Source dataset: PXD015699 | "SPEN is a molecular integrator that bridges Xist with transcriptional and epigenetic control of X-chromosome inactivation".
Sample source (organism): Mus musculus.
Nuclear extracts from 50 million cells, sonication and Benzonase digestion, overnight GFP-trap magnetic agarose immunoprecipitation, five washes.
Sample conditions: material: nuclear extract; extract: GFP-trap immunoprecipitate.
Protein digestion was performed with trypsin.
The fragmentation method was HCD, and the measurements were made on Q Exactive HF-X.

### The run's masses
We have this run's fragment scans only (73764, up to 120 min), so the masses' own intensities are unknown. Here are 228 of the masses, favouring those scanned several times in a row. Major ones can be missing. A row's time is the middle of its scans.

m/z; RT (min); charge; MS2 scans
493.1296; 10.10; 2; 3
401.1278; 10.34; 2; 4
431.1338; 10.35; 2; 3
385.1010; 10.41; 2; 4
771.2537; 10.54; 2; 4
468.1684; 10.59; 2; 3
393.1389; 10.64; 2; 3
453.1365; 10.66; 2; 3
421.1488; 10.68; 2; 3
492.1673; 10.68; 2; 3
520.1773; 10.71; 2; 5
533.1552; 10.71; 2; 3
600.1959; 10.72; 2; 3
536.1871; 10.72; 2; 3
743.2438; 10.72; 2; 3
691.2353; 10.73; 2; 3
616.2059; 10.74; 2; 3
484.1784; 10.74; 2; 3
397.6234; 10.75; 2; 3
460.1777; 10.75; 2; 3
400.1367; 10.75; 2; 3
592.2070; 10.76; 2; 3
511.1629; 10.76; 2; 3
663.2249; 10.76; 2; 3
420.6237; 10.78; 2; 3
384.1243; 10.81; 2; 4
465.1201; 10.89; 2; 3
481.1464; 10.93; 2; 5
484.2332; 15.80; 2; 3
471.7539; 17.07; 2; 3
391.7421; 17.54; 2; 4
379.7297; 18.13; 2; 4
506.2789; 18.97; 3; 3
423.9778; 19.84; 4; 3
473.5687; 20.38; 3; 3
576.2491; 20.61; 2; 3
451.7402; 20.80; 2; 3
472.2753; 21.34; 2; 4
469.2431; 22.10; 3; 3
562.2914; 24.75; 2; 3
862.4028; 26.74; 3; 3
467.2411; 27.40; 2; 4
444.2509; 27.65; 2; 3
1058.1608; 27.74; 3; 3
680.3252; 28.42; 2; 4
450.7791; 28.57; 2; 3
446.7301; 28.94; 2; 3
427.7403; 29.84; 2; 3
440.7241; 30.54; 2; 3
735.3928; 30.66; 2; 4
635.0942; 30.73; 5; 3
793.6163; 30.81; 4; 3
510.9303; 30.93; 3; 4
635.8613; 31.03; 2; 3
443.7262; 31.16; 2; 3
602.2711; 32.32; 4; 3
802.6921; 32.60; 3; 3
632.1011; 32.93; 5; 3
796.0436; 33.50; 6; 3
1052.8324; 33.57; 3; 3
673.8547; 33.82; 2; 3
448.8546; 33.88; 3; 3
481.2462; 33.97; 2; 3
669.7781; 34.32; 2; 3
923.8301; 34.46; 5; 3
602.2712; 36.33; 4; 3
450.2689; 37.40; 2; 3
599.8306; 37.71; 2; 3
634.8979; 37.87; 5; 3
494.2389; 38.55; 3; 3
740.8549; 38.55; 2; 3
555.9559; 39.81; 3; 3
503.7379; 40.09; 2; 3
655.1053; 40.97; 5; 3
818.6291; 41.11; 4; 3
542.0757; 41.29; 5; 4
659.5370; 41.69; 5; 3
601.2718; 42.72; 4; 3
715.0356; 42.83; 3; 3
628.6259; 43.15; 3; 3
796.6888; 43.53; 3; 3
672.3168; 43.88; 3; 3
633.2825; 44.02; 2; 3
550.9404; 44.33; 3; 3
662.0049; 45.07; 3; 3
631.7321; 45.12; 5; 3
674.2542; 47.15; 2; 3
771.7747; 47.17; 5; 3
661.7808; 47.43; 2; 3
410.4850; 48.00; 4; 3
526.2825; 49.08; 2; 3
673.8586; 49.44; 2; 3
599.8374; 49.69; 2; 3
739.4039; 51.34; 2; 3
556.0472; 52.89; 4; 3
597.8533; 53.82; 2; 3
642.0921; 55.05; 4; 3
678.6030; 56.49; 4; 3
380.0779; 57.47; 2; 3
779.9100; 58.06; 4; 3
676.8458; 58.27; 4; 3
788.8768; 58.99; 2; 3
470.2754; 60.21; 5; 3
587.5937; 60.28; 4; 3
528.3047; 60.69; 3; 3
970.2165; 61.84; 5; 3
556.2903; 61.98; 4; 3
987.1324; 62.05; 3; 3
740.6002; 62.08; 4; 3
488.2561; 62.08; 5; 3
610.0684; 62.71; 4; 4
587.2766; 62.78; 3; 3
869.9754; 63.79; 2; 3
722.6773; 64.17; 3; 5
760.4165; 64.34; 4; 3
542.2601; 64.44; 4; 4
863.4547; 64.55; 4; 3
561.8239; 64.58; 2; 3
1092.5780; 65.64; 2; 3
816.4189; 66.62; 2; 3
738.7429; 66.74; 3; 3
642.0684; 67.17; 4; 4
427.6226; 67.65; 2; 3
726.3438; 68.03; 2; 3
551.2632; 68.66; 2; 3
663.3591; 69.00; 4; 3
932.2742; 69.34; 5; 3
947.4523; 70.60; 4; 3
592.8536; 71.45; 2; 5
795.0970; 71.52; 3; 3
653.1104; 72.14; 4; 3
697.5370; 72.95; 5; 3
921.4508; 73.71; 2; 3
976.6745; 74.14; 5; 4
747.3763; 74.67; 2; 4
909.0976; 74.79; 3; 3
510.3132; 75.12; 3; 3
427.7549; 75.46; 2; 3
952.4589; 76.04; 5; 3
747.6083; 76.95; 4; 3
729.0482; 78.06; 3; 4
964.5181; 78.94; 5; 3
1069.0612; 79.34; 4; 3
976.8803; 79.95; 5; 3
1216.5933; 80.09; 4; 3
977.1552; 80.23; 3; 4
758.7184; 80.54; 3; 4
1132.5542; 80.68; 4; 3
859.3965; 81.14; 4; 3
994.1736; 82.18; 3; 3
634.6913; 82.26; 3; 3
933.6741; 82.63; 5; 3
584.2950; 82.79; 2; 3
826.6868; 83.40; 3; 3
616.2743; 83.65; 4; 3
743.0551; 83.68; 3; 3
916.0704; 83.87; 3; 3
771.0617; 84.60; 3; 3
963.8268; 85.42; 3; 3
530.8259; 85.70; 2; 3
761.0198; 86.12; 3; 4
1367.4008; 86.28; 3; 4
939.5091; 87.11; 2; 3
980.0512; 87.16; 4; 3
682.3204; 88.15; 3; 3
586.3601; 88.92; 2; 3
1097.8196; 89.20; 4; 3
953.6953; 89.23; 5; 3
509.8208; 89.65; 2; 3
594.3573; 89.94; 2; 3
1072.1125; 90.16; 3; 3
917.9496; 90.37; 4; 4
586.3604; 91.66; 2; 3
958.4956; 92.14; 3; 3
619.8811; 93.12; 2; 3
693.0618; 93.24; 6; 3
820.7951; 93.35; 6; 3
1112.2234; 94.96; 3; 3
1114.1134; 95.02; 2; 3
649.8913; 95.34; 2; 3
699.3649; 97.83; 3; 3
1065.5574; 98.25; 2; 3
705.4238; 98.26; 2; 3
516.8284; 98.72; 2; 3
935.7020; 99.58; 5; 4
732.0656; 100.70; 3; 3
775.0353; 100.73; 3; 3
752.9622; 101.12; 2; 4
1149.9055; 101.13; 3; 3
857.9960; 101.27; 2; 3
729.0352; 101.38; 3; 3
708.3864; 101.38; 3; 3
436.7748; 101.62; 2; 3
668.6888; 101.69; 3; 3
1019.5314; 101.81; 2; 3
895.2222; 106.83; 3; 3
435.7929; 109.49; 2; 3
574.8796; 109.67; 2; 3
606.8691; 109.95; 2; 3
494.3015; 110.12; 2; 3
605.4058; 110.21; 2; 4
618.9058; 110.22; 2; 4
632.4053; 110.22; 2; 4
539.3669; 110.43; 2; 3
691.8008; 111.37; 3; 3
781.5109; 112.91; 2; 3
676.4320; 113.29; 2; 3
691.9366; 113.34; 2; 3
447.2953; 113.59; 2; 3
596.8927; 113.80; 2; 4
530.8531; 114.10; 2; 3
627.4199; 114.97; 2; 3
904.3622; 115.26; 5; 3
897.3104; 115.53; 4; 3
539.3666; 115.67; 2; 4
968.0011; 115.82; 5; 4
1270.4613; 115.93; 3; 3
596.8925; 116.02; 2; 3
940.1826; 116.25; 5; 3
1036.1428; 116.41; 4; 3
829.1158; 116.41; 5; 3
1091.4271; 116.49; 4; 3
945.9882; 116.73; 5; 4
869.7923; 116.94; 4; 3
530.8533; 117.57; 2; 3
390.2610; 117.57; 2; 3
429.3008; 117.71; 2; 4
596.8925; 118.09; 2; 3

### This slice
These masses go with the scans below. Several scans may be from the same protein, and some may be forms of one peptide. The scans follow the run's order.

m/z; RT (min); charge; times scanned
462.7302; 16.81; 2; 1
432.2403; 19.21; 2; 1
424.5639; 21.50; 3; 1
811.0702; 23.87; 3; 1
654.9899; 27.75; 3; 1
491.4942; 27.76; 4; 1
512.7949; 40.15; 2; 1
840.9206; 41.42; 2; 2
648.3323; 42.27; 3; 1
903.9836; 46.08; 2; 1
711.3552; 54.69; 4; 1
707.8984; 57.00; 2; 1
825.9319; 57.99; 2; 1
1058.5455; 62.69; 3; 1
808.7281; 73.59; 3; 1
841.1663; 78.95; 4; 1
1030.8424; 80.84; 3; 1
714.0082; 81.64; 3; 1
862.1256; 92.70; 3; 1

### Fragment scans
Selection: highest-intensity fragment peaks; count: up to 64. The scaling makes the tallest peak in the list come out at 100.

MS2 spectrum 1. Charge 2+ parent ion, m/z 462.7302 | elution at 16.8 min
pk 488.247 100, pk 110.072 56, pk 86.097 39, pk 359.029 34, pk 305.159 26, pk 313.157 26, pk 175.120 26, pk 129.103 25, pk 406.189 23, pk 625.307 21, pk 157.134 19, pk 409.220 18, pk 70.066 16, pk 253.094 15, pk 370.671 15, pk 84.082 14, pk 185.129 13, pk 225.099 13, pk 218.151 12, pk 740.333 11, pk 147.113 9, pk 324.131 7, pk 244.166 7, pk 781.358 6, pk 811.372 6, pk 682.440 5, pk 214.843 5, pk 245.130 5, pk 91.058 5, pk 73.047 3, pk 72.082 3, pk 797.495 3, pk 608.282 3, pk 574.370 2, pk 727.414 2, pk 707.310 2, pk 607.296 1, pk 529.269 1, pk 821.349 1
Matches:
  LADHPSER (secure)
Source protein: Mitotic deacetylase associated SANT domain protein (Mideas, E9Q2I4)
Fragment annotation:
70.066,imm P
86.097,imm L/I
110.072,imm H
157.134,a2
175.120,y1
185.129,b2
225.099,internal DH-28
253.094,internal DH
313.157,y5(2+)
324.131,internal ADH
370.671,y6(2+)
406.189,y7(2+)
488.247,y4
607.296,y5-18
608.282,y5-17
625.307,y5
740.333,y6
811.372,y7

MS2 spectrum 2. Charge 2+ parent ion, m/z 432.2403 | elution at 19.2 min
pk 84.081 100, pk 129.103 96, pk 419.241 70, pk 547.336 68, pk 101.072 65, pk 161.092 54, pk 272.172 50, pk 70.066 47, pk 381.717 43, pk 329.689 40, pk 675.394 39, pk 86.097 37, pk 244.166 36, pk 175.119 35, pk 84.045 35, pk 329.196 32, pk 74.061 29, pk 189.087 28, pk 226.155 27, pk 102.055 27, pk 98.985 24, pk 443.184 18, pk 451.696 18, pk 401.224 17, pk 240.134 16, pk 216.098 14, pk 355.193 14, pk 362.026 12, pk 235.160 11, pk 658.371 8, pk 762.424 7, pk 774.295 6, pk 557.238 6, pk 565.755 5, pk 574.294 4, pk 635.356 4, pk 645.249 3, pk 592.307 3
Matches:
  TSQKFPR (secure)
Source protein: Mitotic deacetylase associated SANT domain protein (Mideas, E9Q2I4)
Fragment annotation:
70.066,imm P
74.061,a1
84.045,imm Q-17
84.081,imm K-17
101.072,imm Q
161.092,a2
175.119,y1
189.087,b2
216.098,internal SQ
272.172,y2
329.689,y5-17(2+)
381.717,y6(2+)
419.241,y3
547.336,y4
574.294,b5-18
592.307,b5
658.371,y5-17
675.394,y5
762.424,y6

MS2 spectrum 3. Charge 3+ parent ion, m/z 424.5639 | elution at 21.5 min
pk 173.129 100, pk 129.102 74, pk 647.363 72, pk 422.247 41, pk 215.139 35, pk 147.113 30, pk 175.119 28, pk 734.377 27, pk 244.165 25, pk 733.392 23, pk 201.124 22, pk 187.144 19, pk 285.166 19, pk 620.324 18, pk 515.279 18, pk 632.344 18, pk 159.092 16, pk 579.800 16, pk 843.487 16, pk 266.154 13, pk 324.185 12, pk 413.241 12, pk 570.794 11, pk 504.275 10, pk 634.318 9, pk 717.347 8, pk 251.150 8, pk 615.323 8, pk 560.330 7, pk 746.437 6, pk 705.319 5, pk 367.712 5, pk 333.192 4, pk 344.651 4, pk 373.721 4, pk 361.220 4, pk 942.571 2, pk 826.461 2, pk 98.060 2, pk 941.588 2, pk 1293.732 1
Matches:
  LEGEPSMRKPK (secure)
Source protein: Mitotic deacetylase associated SANT domain protein (Mideas, E9Q2I4)
Fragment annotation:
129.102,y1-18
147.113,y1
215.139,a2
244.165,y2
373.721,y6(2+)
413.241,y7-18(2+)
422.247,y7(2+)
515.279,y9(2+)
570.794,y10-18(2+)
579.800,y10(2+)
746.437,y6
826.461,y7-17
843.487,y7

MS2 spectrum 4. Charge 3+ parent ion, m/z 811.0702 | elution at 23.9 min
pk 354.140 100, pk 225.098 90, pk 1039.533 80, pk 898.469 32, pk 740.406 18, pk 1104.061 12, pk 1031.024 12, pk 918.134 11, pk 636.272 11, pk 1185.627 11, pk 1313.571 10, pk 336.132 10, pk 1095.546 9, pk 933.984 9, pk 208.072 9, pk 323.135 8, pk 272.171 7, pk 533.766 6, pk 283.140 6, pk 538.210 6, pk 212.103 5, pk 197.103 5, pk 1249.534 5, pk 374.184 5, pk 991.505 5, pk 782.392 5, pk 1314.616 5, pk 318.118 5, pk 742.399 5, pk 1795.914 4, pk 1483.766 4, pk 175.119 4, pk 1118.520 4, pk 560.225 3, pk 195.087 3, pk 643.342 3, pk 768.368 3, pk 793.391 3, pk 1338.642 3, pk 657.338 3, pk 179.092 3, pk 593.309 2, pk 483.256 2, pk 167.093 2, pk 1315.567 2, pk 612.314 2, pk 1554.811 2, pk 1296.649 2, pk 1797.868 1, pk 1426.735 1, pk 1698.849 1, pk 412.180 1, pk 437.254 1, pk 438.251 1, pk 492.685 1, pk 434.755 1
Matches:
  SHEPNAPGSAGIQTSEKPREGPGK (secure)
Source protein: Mitotic deacetylase associated SANT domain protein (Mideas, E9Q2I4)
Fragment annotation:
197.103,a2
212.103,internal PN
225.098,b2
283.140,internal PNA
336.132,b3-18
354.140,b3
412.180,internal EPNA
434.755,y8(2+)
483.256,internal PGSAGI
593.309,y11(2+)
636.272,b6
643.342,y6
657.338,y12(2+)
740.406,y7
742.399,y14(2+)
898.469,y18(2+)
933.984,y19(2+)
1031.024,y21-17(2+)
1039.533,y21(2+)
1095.546,y22-17(2+)
1104.061,y22(2+)
1118.520,b12
1185.627,y11
1296.649,y12-17
1483.766,y14
1554.811,y15
1698.849,y17
1795.914,y18

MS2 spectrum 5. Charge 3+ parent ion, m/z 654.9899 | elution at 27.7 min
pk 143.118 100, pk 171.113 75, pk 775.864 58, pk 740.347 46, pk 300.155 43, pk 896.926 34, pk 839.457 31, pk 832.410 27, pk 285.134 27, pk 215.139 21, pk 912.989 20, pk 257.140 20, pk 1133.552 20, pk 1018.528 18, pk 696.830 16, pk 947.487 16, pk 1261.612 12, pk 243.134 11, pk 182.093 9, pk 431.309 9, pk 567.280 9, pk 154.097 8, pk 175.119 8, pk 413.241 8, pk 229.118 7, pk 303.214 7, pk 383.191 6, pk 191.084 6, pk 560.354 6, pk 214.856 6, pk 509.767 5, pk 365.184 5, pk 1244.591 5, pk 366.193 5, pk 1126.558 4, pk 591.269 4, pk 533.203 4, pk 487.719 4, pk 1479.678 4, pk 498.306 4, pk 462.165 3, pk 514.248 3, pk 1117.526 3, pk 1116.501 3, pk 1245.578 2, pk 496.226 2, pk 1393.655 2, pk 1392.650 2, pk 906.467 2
Matches:
  AVELASMQDANGSEEKRK (secure)
Source protein: Mitotic deacetylase associated SANT domain protein (Mideas, E9Q2I4)
Fragment annotation:
143.118,a2
171.113,b2
215.139,internal EL-28
229.118,internal VE
243.134,internal EL
300.155,b3
303.214,y2
413.241,b4
431.309,y3
462.165,internal SMQD
509.767,y9(2+)
560.354,y4
567.280,y10(2+)
696.830,y12(2+)
740.347,y13(2+)
775.864,y14(2+)
832.410,y15(2+)
896.926,y16(2+)
947.487,y8
1018.528,y9
1133.552,y10
1244.591,y11-17
1261.612,y11
1392.650,y12
1393.655,y12 13C
1479.678,y13

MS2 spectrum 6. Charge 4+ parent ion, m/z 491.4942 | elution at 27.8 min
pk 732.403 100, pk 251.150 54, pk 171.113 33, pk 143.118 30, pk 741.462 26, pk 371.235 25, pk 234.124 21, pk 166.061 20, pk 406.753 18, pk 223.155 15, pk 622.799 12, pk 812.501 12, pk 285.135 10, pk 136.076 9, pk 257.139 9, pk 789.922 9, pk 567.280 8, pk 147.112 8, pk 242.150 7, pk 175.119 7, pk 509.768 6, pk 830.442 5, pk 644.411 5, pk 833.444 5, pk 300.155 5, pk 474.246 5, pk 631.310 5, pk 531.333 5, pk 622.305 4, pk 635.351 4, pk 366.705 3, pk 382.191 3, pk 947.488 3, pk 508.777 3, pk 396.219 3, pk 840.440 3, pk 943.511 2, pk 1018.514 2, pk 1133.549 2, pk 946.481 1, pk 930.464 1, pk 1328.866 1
The same neutral mass as scan 5, at another charge and at about the same time. The peaks in common include that scan's b2, b3, y8, y9, y9(2+), y10 and y10(2+).
Matches:
  AVELASMQDANGSEEKRK (secure)
Source protein: Mitotic deacetylase associated SANT domain protein (Mideas, E9Q2I4)
Fragment annotation:
143.118,a2
147.112,y1
171.113,b2
300.155,b3
474.246,y8(2+)
509.768,y9(2+)
567.280,y10(2+)
622.305,y11-18(2+)
622.799,y11-17(2+)
631.310,y11(2+)
833.444,y7
930.464,y8-17
947.488,y8
1018.514,y9
1133.549,y10

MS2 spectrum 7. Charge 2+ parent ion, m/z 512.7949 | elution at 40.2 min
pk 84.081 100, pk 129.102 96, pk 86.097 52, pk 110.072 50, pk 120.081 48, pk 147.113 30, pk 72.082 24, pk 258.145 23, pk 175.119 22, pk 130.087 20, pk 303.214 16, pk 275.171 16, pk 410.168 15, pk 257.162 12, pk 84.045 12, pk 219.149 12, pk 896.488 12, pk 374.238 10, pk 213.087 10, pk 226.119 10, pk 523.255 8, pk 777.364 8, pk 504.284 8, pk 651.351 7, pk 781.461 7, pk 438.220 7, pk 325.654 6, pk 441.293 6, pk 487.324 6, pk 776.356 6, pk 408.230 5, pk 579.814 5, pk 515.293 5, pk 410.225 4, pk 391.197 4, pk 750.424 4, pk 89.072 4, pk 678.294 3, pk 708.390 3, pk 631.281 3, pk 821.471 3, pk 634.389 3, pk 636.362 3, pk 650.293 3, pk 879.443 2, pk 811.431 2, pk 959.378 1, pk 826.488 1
Matches:
  KDFFLVQK (secure)
Source protein: Mitotic deacetylase associated SANT domain protein (Mideas, E9Q2I4)
Fragment annotation:
72.082,imm V
84.045,imm Q-17
84.081,imm K-17
86.097,imm L/I
120.081,imm F
129.102,y1-18
130.087,y1-17
147.113,y1
226.119,b2-18
257.162,y2-18
258.145,y2-17
275.171,y2
374.238,y3
391.197,b3
408.230,internal FFL
410.168,internal DFF
487.324,y4
504.284,prec-17(2+)
523.255,internal DFFL
634.389,y5
651.351,b5
750.424,b6
781.461,y6
896.488,y7

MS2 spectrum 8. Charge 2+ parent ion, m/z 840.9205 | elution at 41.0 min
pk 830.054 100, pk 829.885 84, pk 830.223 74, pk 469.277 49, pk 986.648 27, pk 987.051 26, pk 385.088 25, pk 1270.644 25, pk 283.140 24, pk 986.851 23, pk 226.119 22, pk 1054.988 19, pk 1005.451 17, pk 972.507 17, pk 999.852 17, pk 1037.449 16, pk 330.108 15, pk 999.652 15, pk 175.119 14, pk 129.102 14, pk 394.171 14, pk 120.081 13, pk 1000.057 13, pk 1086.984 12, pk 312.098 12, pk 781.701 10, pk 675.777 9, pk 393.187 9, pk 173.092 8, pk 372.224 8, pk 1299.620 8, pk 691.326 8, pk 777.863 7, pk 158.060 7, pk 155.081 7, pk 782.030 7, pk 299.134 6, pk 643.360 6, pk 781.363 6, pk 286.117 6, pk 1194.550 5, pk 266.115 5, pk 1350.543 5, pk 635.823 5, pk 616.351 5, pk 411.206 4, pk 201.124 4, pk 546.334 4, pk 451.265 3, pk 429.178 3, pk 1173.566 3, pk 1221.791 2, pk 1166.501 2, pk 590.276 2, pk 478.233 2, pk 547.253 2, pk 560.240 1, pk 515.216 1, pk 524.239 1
Matches:
  QGPQPSNPTASFPPQK (probable)
Source protein: Mitotic deacetylase associated SANT domain protein (Mideas, E9Q2I4)
Fragment annotation:
120.081,imm F
129.102,y1-18
266.115,b3-17
283.140,b3
299.134,internal PSN
372.224,y3
393.187,b4-18
394.171,b4-17
411.206,b4
451.265,y4-18
469.277,y4
616.351,y5
635.823,y12(2+)
691.326,b7-18
972.507,y9
1194.550,b12-18
1270.644,y12

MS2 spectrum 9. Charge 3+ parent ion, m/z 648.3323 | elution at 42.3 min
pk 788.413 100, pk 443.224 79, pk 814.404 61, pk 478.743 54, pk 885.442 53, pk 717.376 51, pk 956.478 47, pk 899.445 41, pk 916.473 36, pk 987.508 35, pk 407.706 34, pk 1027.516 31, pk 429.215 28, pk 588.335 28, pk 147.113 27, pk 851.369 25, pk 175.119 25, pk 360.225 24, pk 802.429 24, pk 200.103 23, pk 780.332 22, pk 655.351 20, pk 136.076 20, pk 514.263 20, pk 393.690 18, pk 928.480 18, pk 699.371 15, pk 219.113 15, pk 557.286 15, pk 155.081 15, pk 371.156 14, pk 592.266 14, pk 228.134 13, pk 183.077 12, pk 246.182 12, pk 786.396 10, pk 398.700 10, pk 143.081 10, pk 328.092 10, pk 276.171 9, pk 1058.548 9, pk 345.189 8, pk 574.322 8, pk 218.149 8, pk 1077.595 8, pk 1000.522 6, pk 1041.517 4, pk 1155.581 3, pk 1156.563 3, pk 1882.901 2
Matches:
  STRVPGTDAAAQAEDLNVK (secure)
Source protein: Mitotic deacetylase associated SANT domain protein (Mideas, E9Q2I4)
Fragment annotation:
143.081,internal AA
147.113,y1
155.081,internal PG
200.103,internal AQ
228.134,internal LN
246.182,y2
345.189,b3
360.225,y3
371.156,internal PGTD
398.700,b8-18(2+)
407.706,b8(2+)
443.224,b9(2+)
478.743,b10(2+)
514.263,b11(2+)
588.335,y5
699.371,b7
717.376,y6
788.413,y7
814.404,b8
885.442,b9
899.445,y8-17
916.473,y8
928.480,y18(2+)
956.478,b10
987.508,y9
1027.516,b11
1041.517,y10-17
1058.548,y10
1155.581,b12

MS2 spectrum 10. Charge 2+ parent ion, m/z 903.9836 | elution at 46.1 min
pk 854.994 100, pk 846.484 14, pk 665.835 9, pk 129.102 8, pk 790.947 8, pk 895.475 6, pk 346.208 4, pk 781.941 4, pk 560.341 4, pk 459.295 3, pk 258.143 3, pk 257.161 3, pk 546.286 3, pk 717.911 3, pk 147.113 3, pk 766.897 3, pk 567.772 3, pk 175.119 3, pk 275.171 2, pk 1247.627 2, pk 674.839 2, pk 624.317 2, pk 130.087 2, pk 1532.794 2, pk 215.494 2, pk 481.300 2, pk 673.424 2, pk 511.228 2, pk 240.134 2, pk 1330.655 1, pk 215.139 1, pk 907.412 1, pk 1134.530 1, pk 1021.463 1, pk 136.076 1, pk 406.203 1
Matches:
  RRVS(ph)QEANLLTLAQK (probable)
Source protein: Mitotic deacetylase associated SANT domain protein (Mideas, E9Q2I4)
Fragment annotation:
129.102,y1-18
130.087,y1-17
147.113,y1
215.139,internal LT
257.161,y2-18
258.143,y2-17
275.171,y2
346.208,y3
459.295,y4
481.300,b4-98
511.228,b8(2+)
560.341,y5
567.772,b9(2+)
624.317,b10(2+)
665.835,b11-18(2+)
673.424,y6
674.839,b11(2+)
717.911,b13-98(2+)
766.897,b13(2+)
781.941,b14-98(2+)
854.994,prec-98(2+)
895.475,prec-17(2+)
907.412,b7
1021.463,b8
1134.530,b9
1247.627,b10
1330.655,b11-18
1532.794,b13

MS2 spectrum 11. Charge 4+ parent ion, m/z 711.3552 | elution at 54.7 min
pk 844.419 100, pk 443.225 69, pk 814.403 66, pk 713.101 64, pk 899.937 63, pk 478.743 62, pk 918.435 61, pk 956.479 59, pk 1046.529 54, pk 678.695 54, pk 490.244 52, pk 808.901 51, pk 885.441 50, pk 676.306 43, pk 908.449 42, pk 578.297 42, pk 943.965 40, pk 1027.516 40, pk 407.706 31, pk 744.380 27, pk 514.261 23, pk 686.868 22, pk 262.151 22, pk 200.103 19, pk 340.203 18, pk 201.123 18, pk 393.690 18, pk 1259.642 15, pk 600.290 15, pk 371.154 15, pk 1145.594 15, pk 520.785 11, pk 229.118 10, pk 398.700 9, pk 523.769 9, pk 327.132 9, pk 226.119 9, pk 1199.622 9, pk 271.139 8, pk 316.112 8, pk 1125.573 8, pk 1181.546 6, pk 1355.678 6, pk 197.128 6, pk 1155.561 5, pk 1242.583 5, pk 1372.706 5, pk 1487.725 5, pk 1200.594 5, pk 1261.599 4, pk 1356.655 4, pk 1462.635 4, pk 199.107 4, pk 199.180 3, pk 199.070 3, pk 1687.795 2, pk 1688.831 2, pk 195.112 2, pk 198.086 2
Relative to scan 9, the neutral mass is about 899.42 Da heavier. Recurring here: scan 9's b8, b8(2+), b9, b9(2+), b10, b10(2+), b11 and b11(2+). Moved by the same mass: scan 9's y1 to 1046.529 (y9 here), y2 to 1145.594 (y10 here), y3 to 1259.642 (y11 here).
Matches:
  STRVPGTDAAAQAEDLNVKLEGEPSMR (secure)
Source protein: Mitotic deacetylase associated SANT domain protein (Mideas, E9Q2I4)
Fragment annotation:
197.128,internal VP
200.103,internal AQ
201.123,internal DL-28
229.118,internal DL
262.151,b5-18(2+)
271.139,internal AAQ
316.112,internal AED
371.154,internal PGTD
398.700,b8-18(2+)
407.706,b8(2+)
443.225,b9(2+)
478.743,b10(2+)
490.244,y4
514.261,b11(2+)
523.769,y9(2+)
578.297,b12(2+)
676.306,y6
686.868,y12(2+)
744.380,y13(2+)
808.901,y14(2+)
814.403,b8
844.419,y15(2+)
885.441,b9
899.937,y16-17(2+)
908.449,y16(2+)
918.435,y8
943.965,y17(2+)
956.479,b10
1027.516,b11
1046.529,y9
1145.594,y10
1259.642,y11

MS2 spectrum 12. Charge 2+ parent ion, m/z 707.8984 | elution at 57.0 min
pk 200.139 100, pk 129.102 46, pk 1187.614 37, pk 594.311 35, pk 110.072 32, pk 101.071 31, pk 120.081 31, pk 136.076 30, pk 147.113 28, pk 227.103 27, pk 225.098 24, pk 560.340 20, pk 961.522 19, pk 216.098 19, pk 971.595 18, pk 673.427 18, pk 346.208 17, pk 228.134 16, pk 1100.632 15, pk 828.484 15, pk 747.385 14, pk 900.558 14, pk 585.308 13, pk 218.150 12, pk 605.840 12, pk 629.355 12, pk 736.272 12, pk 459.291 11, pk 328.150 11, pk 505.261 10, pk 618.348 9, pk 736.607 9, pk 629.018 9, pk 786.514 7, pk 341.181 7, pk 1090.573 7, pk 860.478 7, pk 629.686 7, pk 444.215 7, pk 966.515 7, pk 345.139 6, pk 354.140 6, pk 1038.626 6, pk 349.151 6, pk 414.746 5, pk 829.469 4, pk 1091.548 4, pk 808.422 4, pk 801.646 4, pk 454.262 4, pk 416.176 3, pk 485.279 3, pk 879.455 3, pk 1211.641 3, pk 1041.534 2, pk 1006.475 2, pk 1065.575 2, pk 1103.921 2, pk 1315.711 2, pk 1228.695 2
Relative to scan 10, the neutral mass is about 392.17 Da lighter. Recurring here: that scan's y1, y3, y4, y5 and y6.
Matches:
  VSQEANLLTLAQK (secure)
Source protein: Mitotic deacetylase associated SANT domain protein (Mideas, E9Q2I4)
Fragment annotation:
101.071,imm Q
129.102,y1-18
147.113,y1
345.139,internal SQE
346.208,y3
416.176,internal SQEA
444.215,b4
459.291,y4
560.340,y5
605.840,y11-18(2+)
673.427,y6
786.514,y7
900.558,y8
971.595,y9
1100.632,y10
1211.641,y11-17
1228.695,y11
1315.711,y12
Further peaks fit a co-eluting peptide: NIPETLELSAEAK (2+), giving y2 218.150, b2 228.134, y5 505.261, y6 618.348, y7 747.385, y8 860.478, y9 961.522, y10 1090.573, y11 1187.614

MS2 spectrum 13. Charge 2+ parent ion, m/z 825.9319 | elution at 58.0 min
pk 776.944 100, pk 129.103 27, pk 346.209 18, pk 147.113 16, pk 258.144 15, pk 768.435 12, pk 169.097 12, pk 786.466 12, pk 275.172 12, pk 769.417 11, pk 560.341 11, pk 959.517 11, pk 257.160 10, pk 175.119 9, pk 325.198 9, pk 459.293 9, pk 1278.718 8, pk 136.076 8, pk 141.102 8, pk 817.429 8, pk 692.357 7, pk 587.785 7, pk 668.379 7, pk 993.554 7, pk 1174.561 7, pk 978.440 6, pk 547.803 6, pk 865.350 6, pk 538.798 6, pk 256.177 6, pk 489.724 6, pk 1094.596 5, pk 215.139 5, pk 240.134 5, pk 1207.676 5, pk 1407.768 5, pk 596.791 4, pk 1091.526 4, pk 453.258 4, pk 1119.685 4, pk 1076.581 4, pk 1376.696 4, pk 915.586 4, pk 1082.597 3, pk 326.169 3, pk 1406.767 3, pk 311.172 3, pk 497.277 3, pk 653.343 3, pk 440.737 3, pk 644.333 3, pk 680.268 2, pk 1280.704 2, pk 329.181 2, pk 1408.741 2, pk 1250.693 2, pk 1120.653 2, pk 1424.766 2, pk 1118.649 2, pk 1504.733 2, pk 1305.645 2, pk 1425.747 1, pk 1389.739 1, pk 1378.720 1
Relative to scan 10, this peptide measures about 156.10 Da lighter. Recurring here: that scan's y1, y2, y3, y4 and y5. Moved by the same mass, divided by the ion's charge: scan 10's b8 to 865.350 (b7 here), b9 to 978.440 (b8 here), b9(2+) to 489.724 (b8(2+) here), b10 to 1091.526 (b9 here), b11(2+) to 596.791 (b10(2+) here).
Matches:
  RVS(ph)QEANLLTLAQK (secure)
Source protein: Mitotic deacetylase associated SANT domain protein (Mideas, E9Q2I4)
Fragment annotation:
129.103,y1-18
147.113,y1
215.139,internal LT
256.177,b2
257.160,y2-18
258.144,y2-17
275.172,y2
325.198,b3-98
329.181,y3-17
346.209,y3
440.737,b8-98(2+)
453.258,b4-98
459.293,y4
489.724,b8(2+)
497.277,b9-98(2+)
547.803,b10-98(2+)
560.341,y5
587.785,b10-18(2+)
596.791,b10(2+)
644.333,b11-18(2+)
776.944,prec-98(2+)
865.350,b7
978.440,b8
993.554,b9-98
1091.526,b9
1094.596,b10-98
1174.561,b10-18
1207.676,b11-98
1278.718,b12-98
1305.645,b11
1376.696,b12
1406.767,b13-98

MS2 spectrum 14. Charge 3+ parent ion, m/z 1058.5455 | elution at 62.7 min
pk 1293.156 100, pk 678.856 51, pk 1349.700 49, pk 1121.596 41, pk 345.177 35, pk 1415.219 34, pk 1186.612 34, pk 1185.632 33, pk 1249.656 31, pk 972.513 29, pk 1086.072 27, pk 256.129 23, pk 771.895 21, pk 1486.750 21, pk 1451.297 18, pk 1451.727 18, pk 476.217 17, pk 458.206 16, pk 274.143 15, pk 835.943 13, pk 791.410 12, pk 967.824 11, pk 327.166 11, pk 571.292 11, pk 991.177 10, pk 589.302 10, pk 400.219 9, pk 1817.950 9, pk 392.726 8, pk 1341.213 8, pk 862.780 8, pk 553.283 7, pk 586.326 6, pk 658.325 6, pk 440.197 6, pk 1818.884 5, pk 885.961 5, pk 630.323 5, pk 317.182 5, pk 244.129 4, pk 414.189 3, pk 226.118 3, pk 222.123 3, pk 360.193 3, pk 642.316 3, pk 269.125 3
Matches:
  TTAAMLSQQAQVSSVKWPSSVMAPGRGLER (probable)
Source protein: Mitotic deacetylase associated SANT domain protein (Mideas, E9Q2I4)
Fragment annotation:
226.118,internal APG
244.129,internal TAA
256.129,b3-18
274.143,b3
317.182,a4
327.166,b4-18
345.177,b4
392.726,y7(2+)
400.219,y3-17
458.206,b5-18
476.217,b5
571.292,b6-18
589.302,b6
630.323,y12(2+)
658.325,b7-18
678.856,y13(2+)
771.895,y14(2+)
835.943,y15(2+)
972.513,y18(2+)
991.177,y28(3+)
1086.072,y20(2+)
1121.596,y21(2+)
1185.632,y22(2+)
1186.612,b23-18(2+)
1249.656,y23(2+)
1293.156,y24(2+)
1341.213,y25-17(2+)
1349.700,y25(2+)
1415.219,y26(2+)
1486.750,b15-17
1817.950,b17

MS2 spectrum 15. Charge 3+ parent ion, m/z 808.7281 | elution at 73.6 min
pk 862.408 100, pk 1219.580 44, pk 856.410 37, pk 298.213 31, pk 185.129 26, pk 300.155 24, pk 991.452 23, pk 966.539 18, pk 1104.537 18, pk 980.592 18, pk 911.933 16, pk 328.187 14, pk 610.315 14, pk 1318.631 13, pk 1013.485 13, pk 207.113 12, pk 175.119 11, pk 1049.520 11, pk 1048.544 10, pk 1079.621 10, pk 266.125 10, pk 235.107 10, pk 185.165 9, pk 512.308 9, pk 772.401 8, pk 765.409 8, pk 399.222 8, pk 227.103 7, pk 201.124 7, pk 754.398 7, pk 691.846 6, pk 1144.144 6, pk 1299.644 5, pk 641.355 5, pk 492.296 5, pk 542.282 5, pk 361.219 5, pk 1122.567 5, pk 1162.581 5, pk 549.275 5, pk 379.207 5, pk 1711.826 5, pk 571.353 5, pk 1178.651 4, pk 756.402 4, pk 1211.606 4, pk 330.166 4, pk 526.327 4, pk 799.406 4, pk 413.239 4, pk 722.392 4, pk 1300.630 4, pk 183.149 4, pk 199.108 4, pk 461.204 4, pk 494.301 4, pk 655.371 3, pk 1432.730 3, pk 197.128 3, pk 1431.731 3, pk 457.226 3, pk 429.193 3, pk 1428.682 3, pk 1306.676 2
Matches:
  ADLVWQPWEHLESSWEKQR (probable)
Source protein: Mitotic deacetylase associated SANT domain protein (Mideas, E9Q2I4)
Fragment annotation:
175.119,y1
300.155,b3
328.187,internal DLV
330.166,internal LES
399.222,b4
856.410,y13(2+)
911.933,y14-17(2+)
1013.485,y15(2+)
1049.520,y8
1162.581,y9
1299.644,y10
1428.682,y11
1711.826,y13
Further peaks fit a co-eluting peptide: AILVDLEPGTMDSVR (2+), giving b2 185.129, b3 298.213, y3 361.219, b5 512.308, y8 862.408, y9 991.452, y10 1104.537, y12 1318.631

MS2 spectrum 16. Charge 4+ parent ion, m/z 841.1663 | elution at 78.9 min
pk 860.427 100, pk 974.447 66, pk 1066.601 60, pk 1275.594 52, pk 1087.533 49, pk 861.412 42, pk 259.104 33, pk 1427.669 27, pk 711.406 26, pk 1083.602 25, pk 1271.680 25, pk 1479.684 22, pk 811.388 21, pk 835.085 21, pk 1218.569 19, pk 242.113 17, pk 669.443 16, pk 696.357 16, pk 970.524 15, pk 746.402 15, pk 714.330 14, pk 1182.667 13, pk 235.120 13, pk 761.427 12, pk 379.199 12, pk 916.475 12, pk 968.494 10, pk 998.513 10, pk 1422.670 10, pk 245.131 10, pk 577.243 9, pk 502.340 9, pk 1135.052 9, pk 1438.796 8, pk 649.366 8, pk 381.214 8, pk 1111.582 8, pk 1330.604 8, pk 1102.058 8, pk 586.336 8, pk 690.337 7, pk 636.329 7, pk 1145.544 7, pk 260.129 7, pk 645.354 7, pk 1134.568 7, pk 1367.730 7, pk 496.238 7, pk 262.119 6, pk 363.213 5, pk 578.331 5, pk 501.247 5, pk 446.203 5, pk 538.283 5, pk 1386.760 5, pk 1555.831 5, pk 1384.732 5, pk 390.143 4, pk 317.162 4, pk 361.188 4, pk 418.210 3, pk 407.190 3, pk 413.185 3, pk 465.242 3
Matches:
  DRALAAFDPHKADLVWQPWEHLESSWEK (uncertain)
Source protein: Mitotic deacetylase associated SANT domain protein (Mideas, E9Q2I4), if the peptide is right
Fragment annotation:
363.213,internal PHK
413.185,internal PWE
690.337,y16(3+)
714.330,y11(2+)
860.427,b8
861.412,y7-17
1134.568,y18(2+)
1330.604,y10
1427.669,y11
Further peaks fit a co-eluting peptide: TTGFGMIYDSLDYAK (2+), giving y3 381.214, y6 696.357, y7 811.388, y8 974.447, y9 1087.533, y10 1218.569, y11 1275.594, y12 1422.670, y13 1479.684

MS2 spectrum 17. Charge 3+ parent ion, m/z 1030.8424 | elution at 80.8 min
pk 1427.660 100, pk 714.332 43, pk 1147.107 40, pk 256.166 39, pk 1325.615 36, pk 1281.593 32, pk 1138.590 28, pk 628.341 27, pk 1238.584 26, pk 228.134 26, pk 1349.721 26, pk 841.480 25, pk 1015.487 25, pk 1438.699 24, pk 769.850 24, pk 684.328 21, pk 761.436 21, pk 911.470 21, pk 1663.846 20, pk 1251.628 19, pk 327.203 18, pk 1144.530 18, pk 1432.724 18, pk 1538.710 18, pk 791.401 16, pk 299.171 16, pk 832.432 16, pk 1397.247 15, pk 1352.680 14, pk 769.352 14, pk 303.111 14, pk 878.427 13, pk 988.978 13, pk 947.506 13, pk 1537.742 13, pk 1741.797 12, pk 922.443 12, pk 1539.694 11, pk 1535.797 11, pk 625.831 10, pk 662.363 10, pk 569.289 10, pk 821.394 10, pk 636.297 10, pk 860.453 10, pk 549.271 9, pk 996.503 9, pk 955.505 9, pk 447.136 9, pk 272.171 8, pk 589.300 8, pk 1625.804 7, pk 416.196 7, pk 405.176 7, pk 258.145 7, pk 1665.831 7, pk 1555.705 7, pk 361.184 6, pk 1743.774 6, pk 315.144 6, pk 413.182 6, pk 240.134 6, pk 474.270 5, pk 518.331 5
Matches:
  ALAAFDPHKADLVWQPWEHLESSWEK (secure)
Source protein: Mitotic deacetylase associated SANT domain protein (Mideas, E9Q2I4)
Fragment annotation:
256.166,b3
258.145,y2-18
315.144,internal WQ
327.203,b4
405.176,internal AAFD
413.182,internal PWE
474.270,b5
549.271,y4
569.289,b11(2+)
589.300,b6
625.831,b12(2+)
636.297,y5
662.363,internal PHKADL
714.332,y11(2+)
769.352,y12-18(2+)
769.850,y12-17(2+)
832.432,b15(2+)
878.427,y7
1015.487,y8
1144.530,y9
1251.628,y20(2+)
1349.721,b13
1427.660,y11
1535.797,b14
1538.710,y12-17
1555.705,y12
1663.846,b15
1741.797,y13

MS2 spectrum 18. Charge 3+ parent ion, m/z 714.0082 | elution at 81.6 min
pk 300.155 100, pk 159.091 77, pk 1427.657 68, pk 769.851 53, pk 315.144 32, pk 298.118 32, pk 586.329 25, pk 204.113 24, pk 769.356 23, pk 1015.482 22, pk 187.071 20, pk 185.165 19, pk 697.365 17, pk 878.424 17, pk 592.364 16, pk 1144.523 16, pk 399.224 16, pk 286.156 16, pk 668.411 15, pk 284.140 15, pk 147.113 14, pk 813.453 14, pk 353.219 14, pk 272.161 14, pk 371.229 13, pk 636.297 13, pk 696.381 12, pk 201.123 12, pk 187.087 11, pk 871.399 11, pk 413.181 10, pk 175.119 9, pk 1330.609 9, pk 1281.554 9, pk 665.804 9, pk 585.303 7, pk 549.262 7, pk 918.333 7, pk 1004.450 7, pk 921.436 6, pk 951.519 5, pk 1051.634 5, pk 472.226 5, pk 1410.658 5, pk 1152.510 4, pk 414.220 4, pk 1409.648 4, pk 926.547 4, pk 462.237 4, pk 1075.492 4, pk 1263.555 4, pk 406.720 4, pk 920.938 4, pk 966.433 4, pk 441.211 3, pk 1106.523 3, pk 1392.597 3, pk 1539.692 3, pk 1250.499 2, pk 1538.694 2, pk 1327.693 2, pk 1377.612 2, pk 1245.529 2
Relative to scan 15, the neutral mass is about 284.16 Da lighter. Shared peaks include scan 15's b3 and b4. Shifted by that mass, divided by the ion's charge: that scan's y9 to 878.424 (y7 here), y10 to 1015.482 (y8 here), y11 to 1144.523 (y9 here), y13 to 1427.657 (y11 here), y15(2+) to 871.399 (y13(2+) here).
Matches:
  ADLVWQPWEHLESSWEK (secure)
Source protein: Mitotic deacetylase associated SANT domain protein (Mideas, E9Q2I4)
Fragment annotation:
147.113,y1
159.091,imm W
187.071,b2
272.161,a3
284.140,internal PW
286.156,internal VW
300.155,b3
315.144,internal WQ
371.229,a4
399.224,b4
413.181,internal PWE
462.237,y3
549.262,y4
585.303,b5
636.297,y5
665.804,y10(2+)
769.356,y12-18(2+)
769.851,y12-17(2+)
871.399,y13(2+)
878.424,y7
920.938,y14(2+)
921.436,y14(2+) 13C
1015.482,y8
1144.523,y9
1330.609,y10
1409.648,y11-18
1410.658,y11-18 13C
1427.657,y11
1538.694,y12-17
1539.692,y12-17 13C

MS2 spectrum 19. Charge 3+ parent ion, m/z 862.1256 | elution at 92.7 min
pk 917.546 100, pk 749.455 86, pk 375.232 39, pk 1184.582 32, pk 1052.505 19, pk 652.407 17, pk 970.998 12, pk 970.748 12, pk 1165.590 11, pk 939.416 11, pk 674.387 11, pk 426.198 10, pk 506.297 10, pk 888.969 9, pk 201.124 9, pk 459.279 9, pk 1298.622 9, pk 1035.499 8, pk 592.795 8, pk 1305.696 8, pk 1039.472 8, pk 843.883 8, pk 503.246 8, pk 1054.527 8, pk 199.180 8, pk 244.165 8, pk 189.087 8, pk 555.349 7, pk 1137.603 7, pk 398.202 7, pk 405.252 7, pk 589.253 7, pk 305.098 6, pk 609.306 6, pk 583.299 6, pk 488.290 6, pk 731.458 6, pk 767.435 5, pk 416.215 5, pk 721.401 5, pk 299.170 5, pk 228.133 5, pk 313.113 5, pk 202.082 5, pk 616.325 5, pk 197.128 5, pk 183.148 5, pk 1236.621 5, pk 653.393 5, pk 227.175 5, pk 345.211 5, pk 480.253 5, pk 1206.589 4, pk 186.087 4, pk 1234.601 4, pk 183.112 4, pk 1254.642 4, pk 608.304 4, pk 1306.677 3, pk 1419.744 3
Matches:
  EGSGLYFNAIISTSNIPAPPPITPK (probable)
Source protein: Mitotic deacetylase associated SANT domain protein (Mideas, E9Q2I4)
Fragment annotation:
183.112,internal IS-18
186.087,internal NA
189.087,internal ST
199.180,internal II-28
201.124,internal IS
202.082,internal SN
227.175,internal II
228.133,internal NI
244.165,y2
299.170,internal NAI
313.113,b4-18
345.211,y3
375.232,y7(2+)
405.252,internal PPPI
416.215,internal TSNI
426.198,b5-18
459.279,y9(2+)
506.297,internal PPPIT
555.349,y5
652.407,y6
749.455,y7
917.546,y9
939.416,b9
1052.505,b10
1165.590,b11
1234.601,b12-18

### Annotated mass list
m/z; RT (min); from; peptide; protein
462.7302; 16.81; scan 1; LADHPSER; Mideas
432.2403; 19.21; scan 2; TSQKFPR; Mideas
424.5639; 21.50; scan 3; LEGEPSMRKPK; Mideas
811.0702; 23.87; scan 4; SHEPNAPGSAGIQTSEKPREGPGK; Mideas
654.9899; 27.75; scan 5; AVELASMQDANGSEEKRK; Mideas
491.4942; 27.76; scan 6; AVELASMQDANGSEEKRK; Mideas
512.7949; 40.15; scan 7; KDFFLVQK; Mideas
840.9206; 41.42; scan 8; QGPQPSNPTASFPPQK; Mideas
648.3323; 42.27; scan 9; STRVPGTDAAAQAEDLNVK; Mideas
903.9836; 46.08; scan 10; RRVS(ph)QEANLLTLAQK; Mideas
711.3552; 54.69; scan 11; STRVPGTDAAAQAEDLNVKLEGEPSMR; Mideas
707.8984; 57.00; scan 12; VSQEANLLTLAQK; Mideas
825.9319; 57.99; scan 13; RVS(ph)QEANLLTLAQK; Mideas
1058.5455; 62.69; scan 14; TTAAMLSQQAQVSSVKWPSSVMAPGRGLER; Mideas
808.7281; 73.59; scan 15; ADLVWQPWEHLESSWEKQR; Mideas
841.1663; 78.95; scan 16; DRALAAFDPHKADLVWQPWEHLESSWEK (uncertain); Mideas, if the peptide is right
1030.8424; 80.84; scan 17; ALAAFDPHKADLVWQPWEHLESSWEK; Mideas
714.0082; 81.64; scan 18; ADLVWQPWEHLESSWEK; Mideas
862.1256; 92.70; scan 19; EGSGLYFNAIISTSNIPAPPPITPK; Mideas

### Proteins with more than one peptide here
- Scans 1, 2, 3, 4, 5, 6, 7, 8, 9, 10, 11, 12, 13, 14, 15, 17, 18 and 19: 17 peptides of Mitotic deacetylase associated SANT domain protein (Mideas, E9Q2I4). These scans cover residues 83-112, 235-250, 453-485, 564-593, 632-639, 657-681, 732-759, 842-849, 901-907 and 980-1003 of its 1089 residues. Scan 16 may belong here too.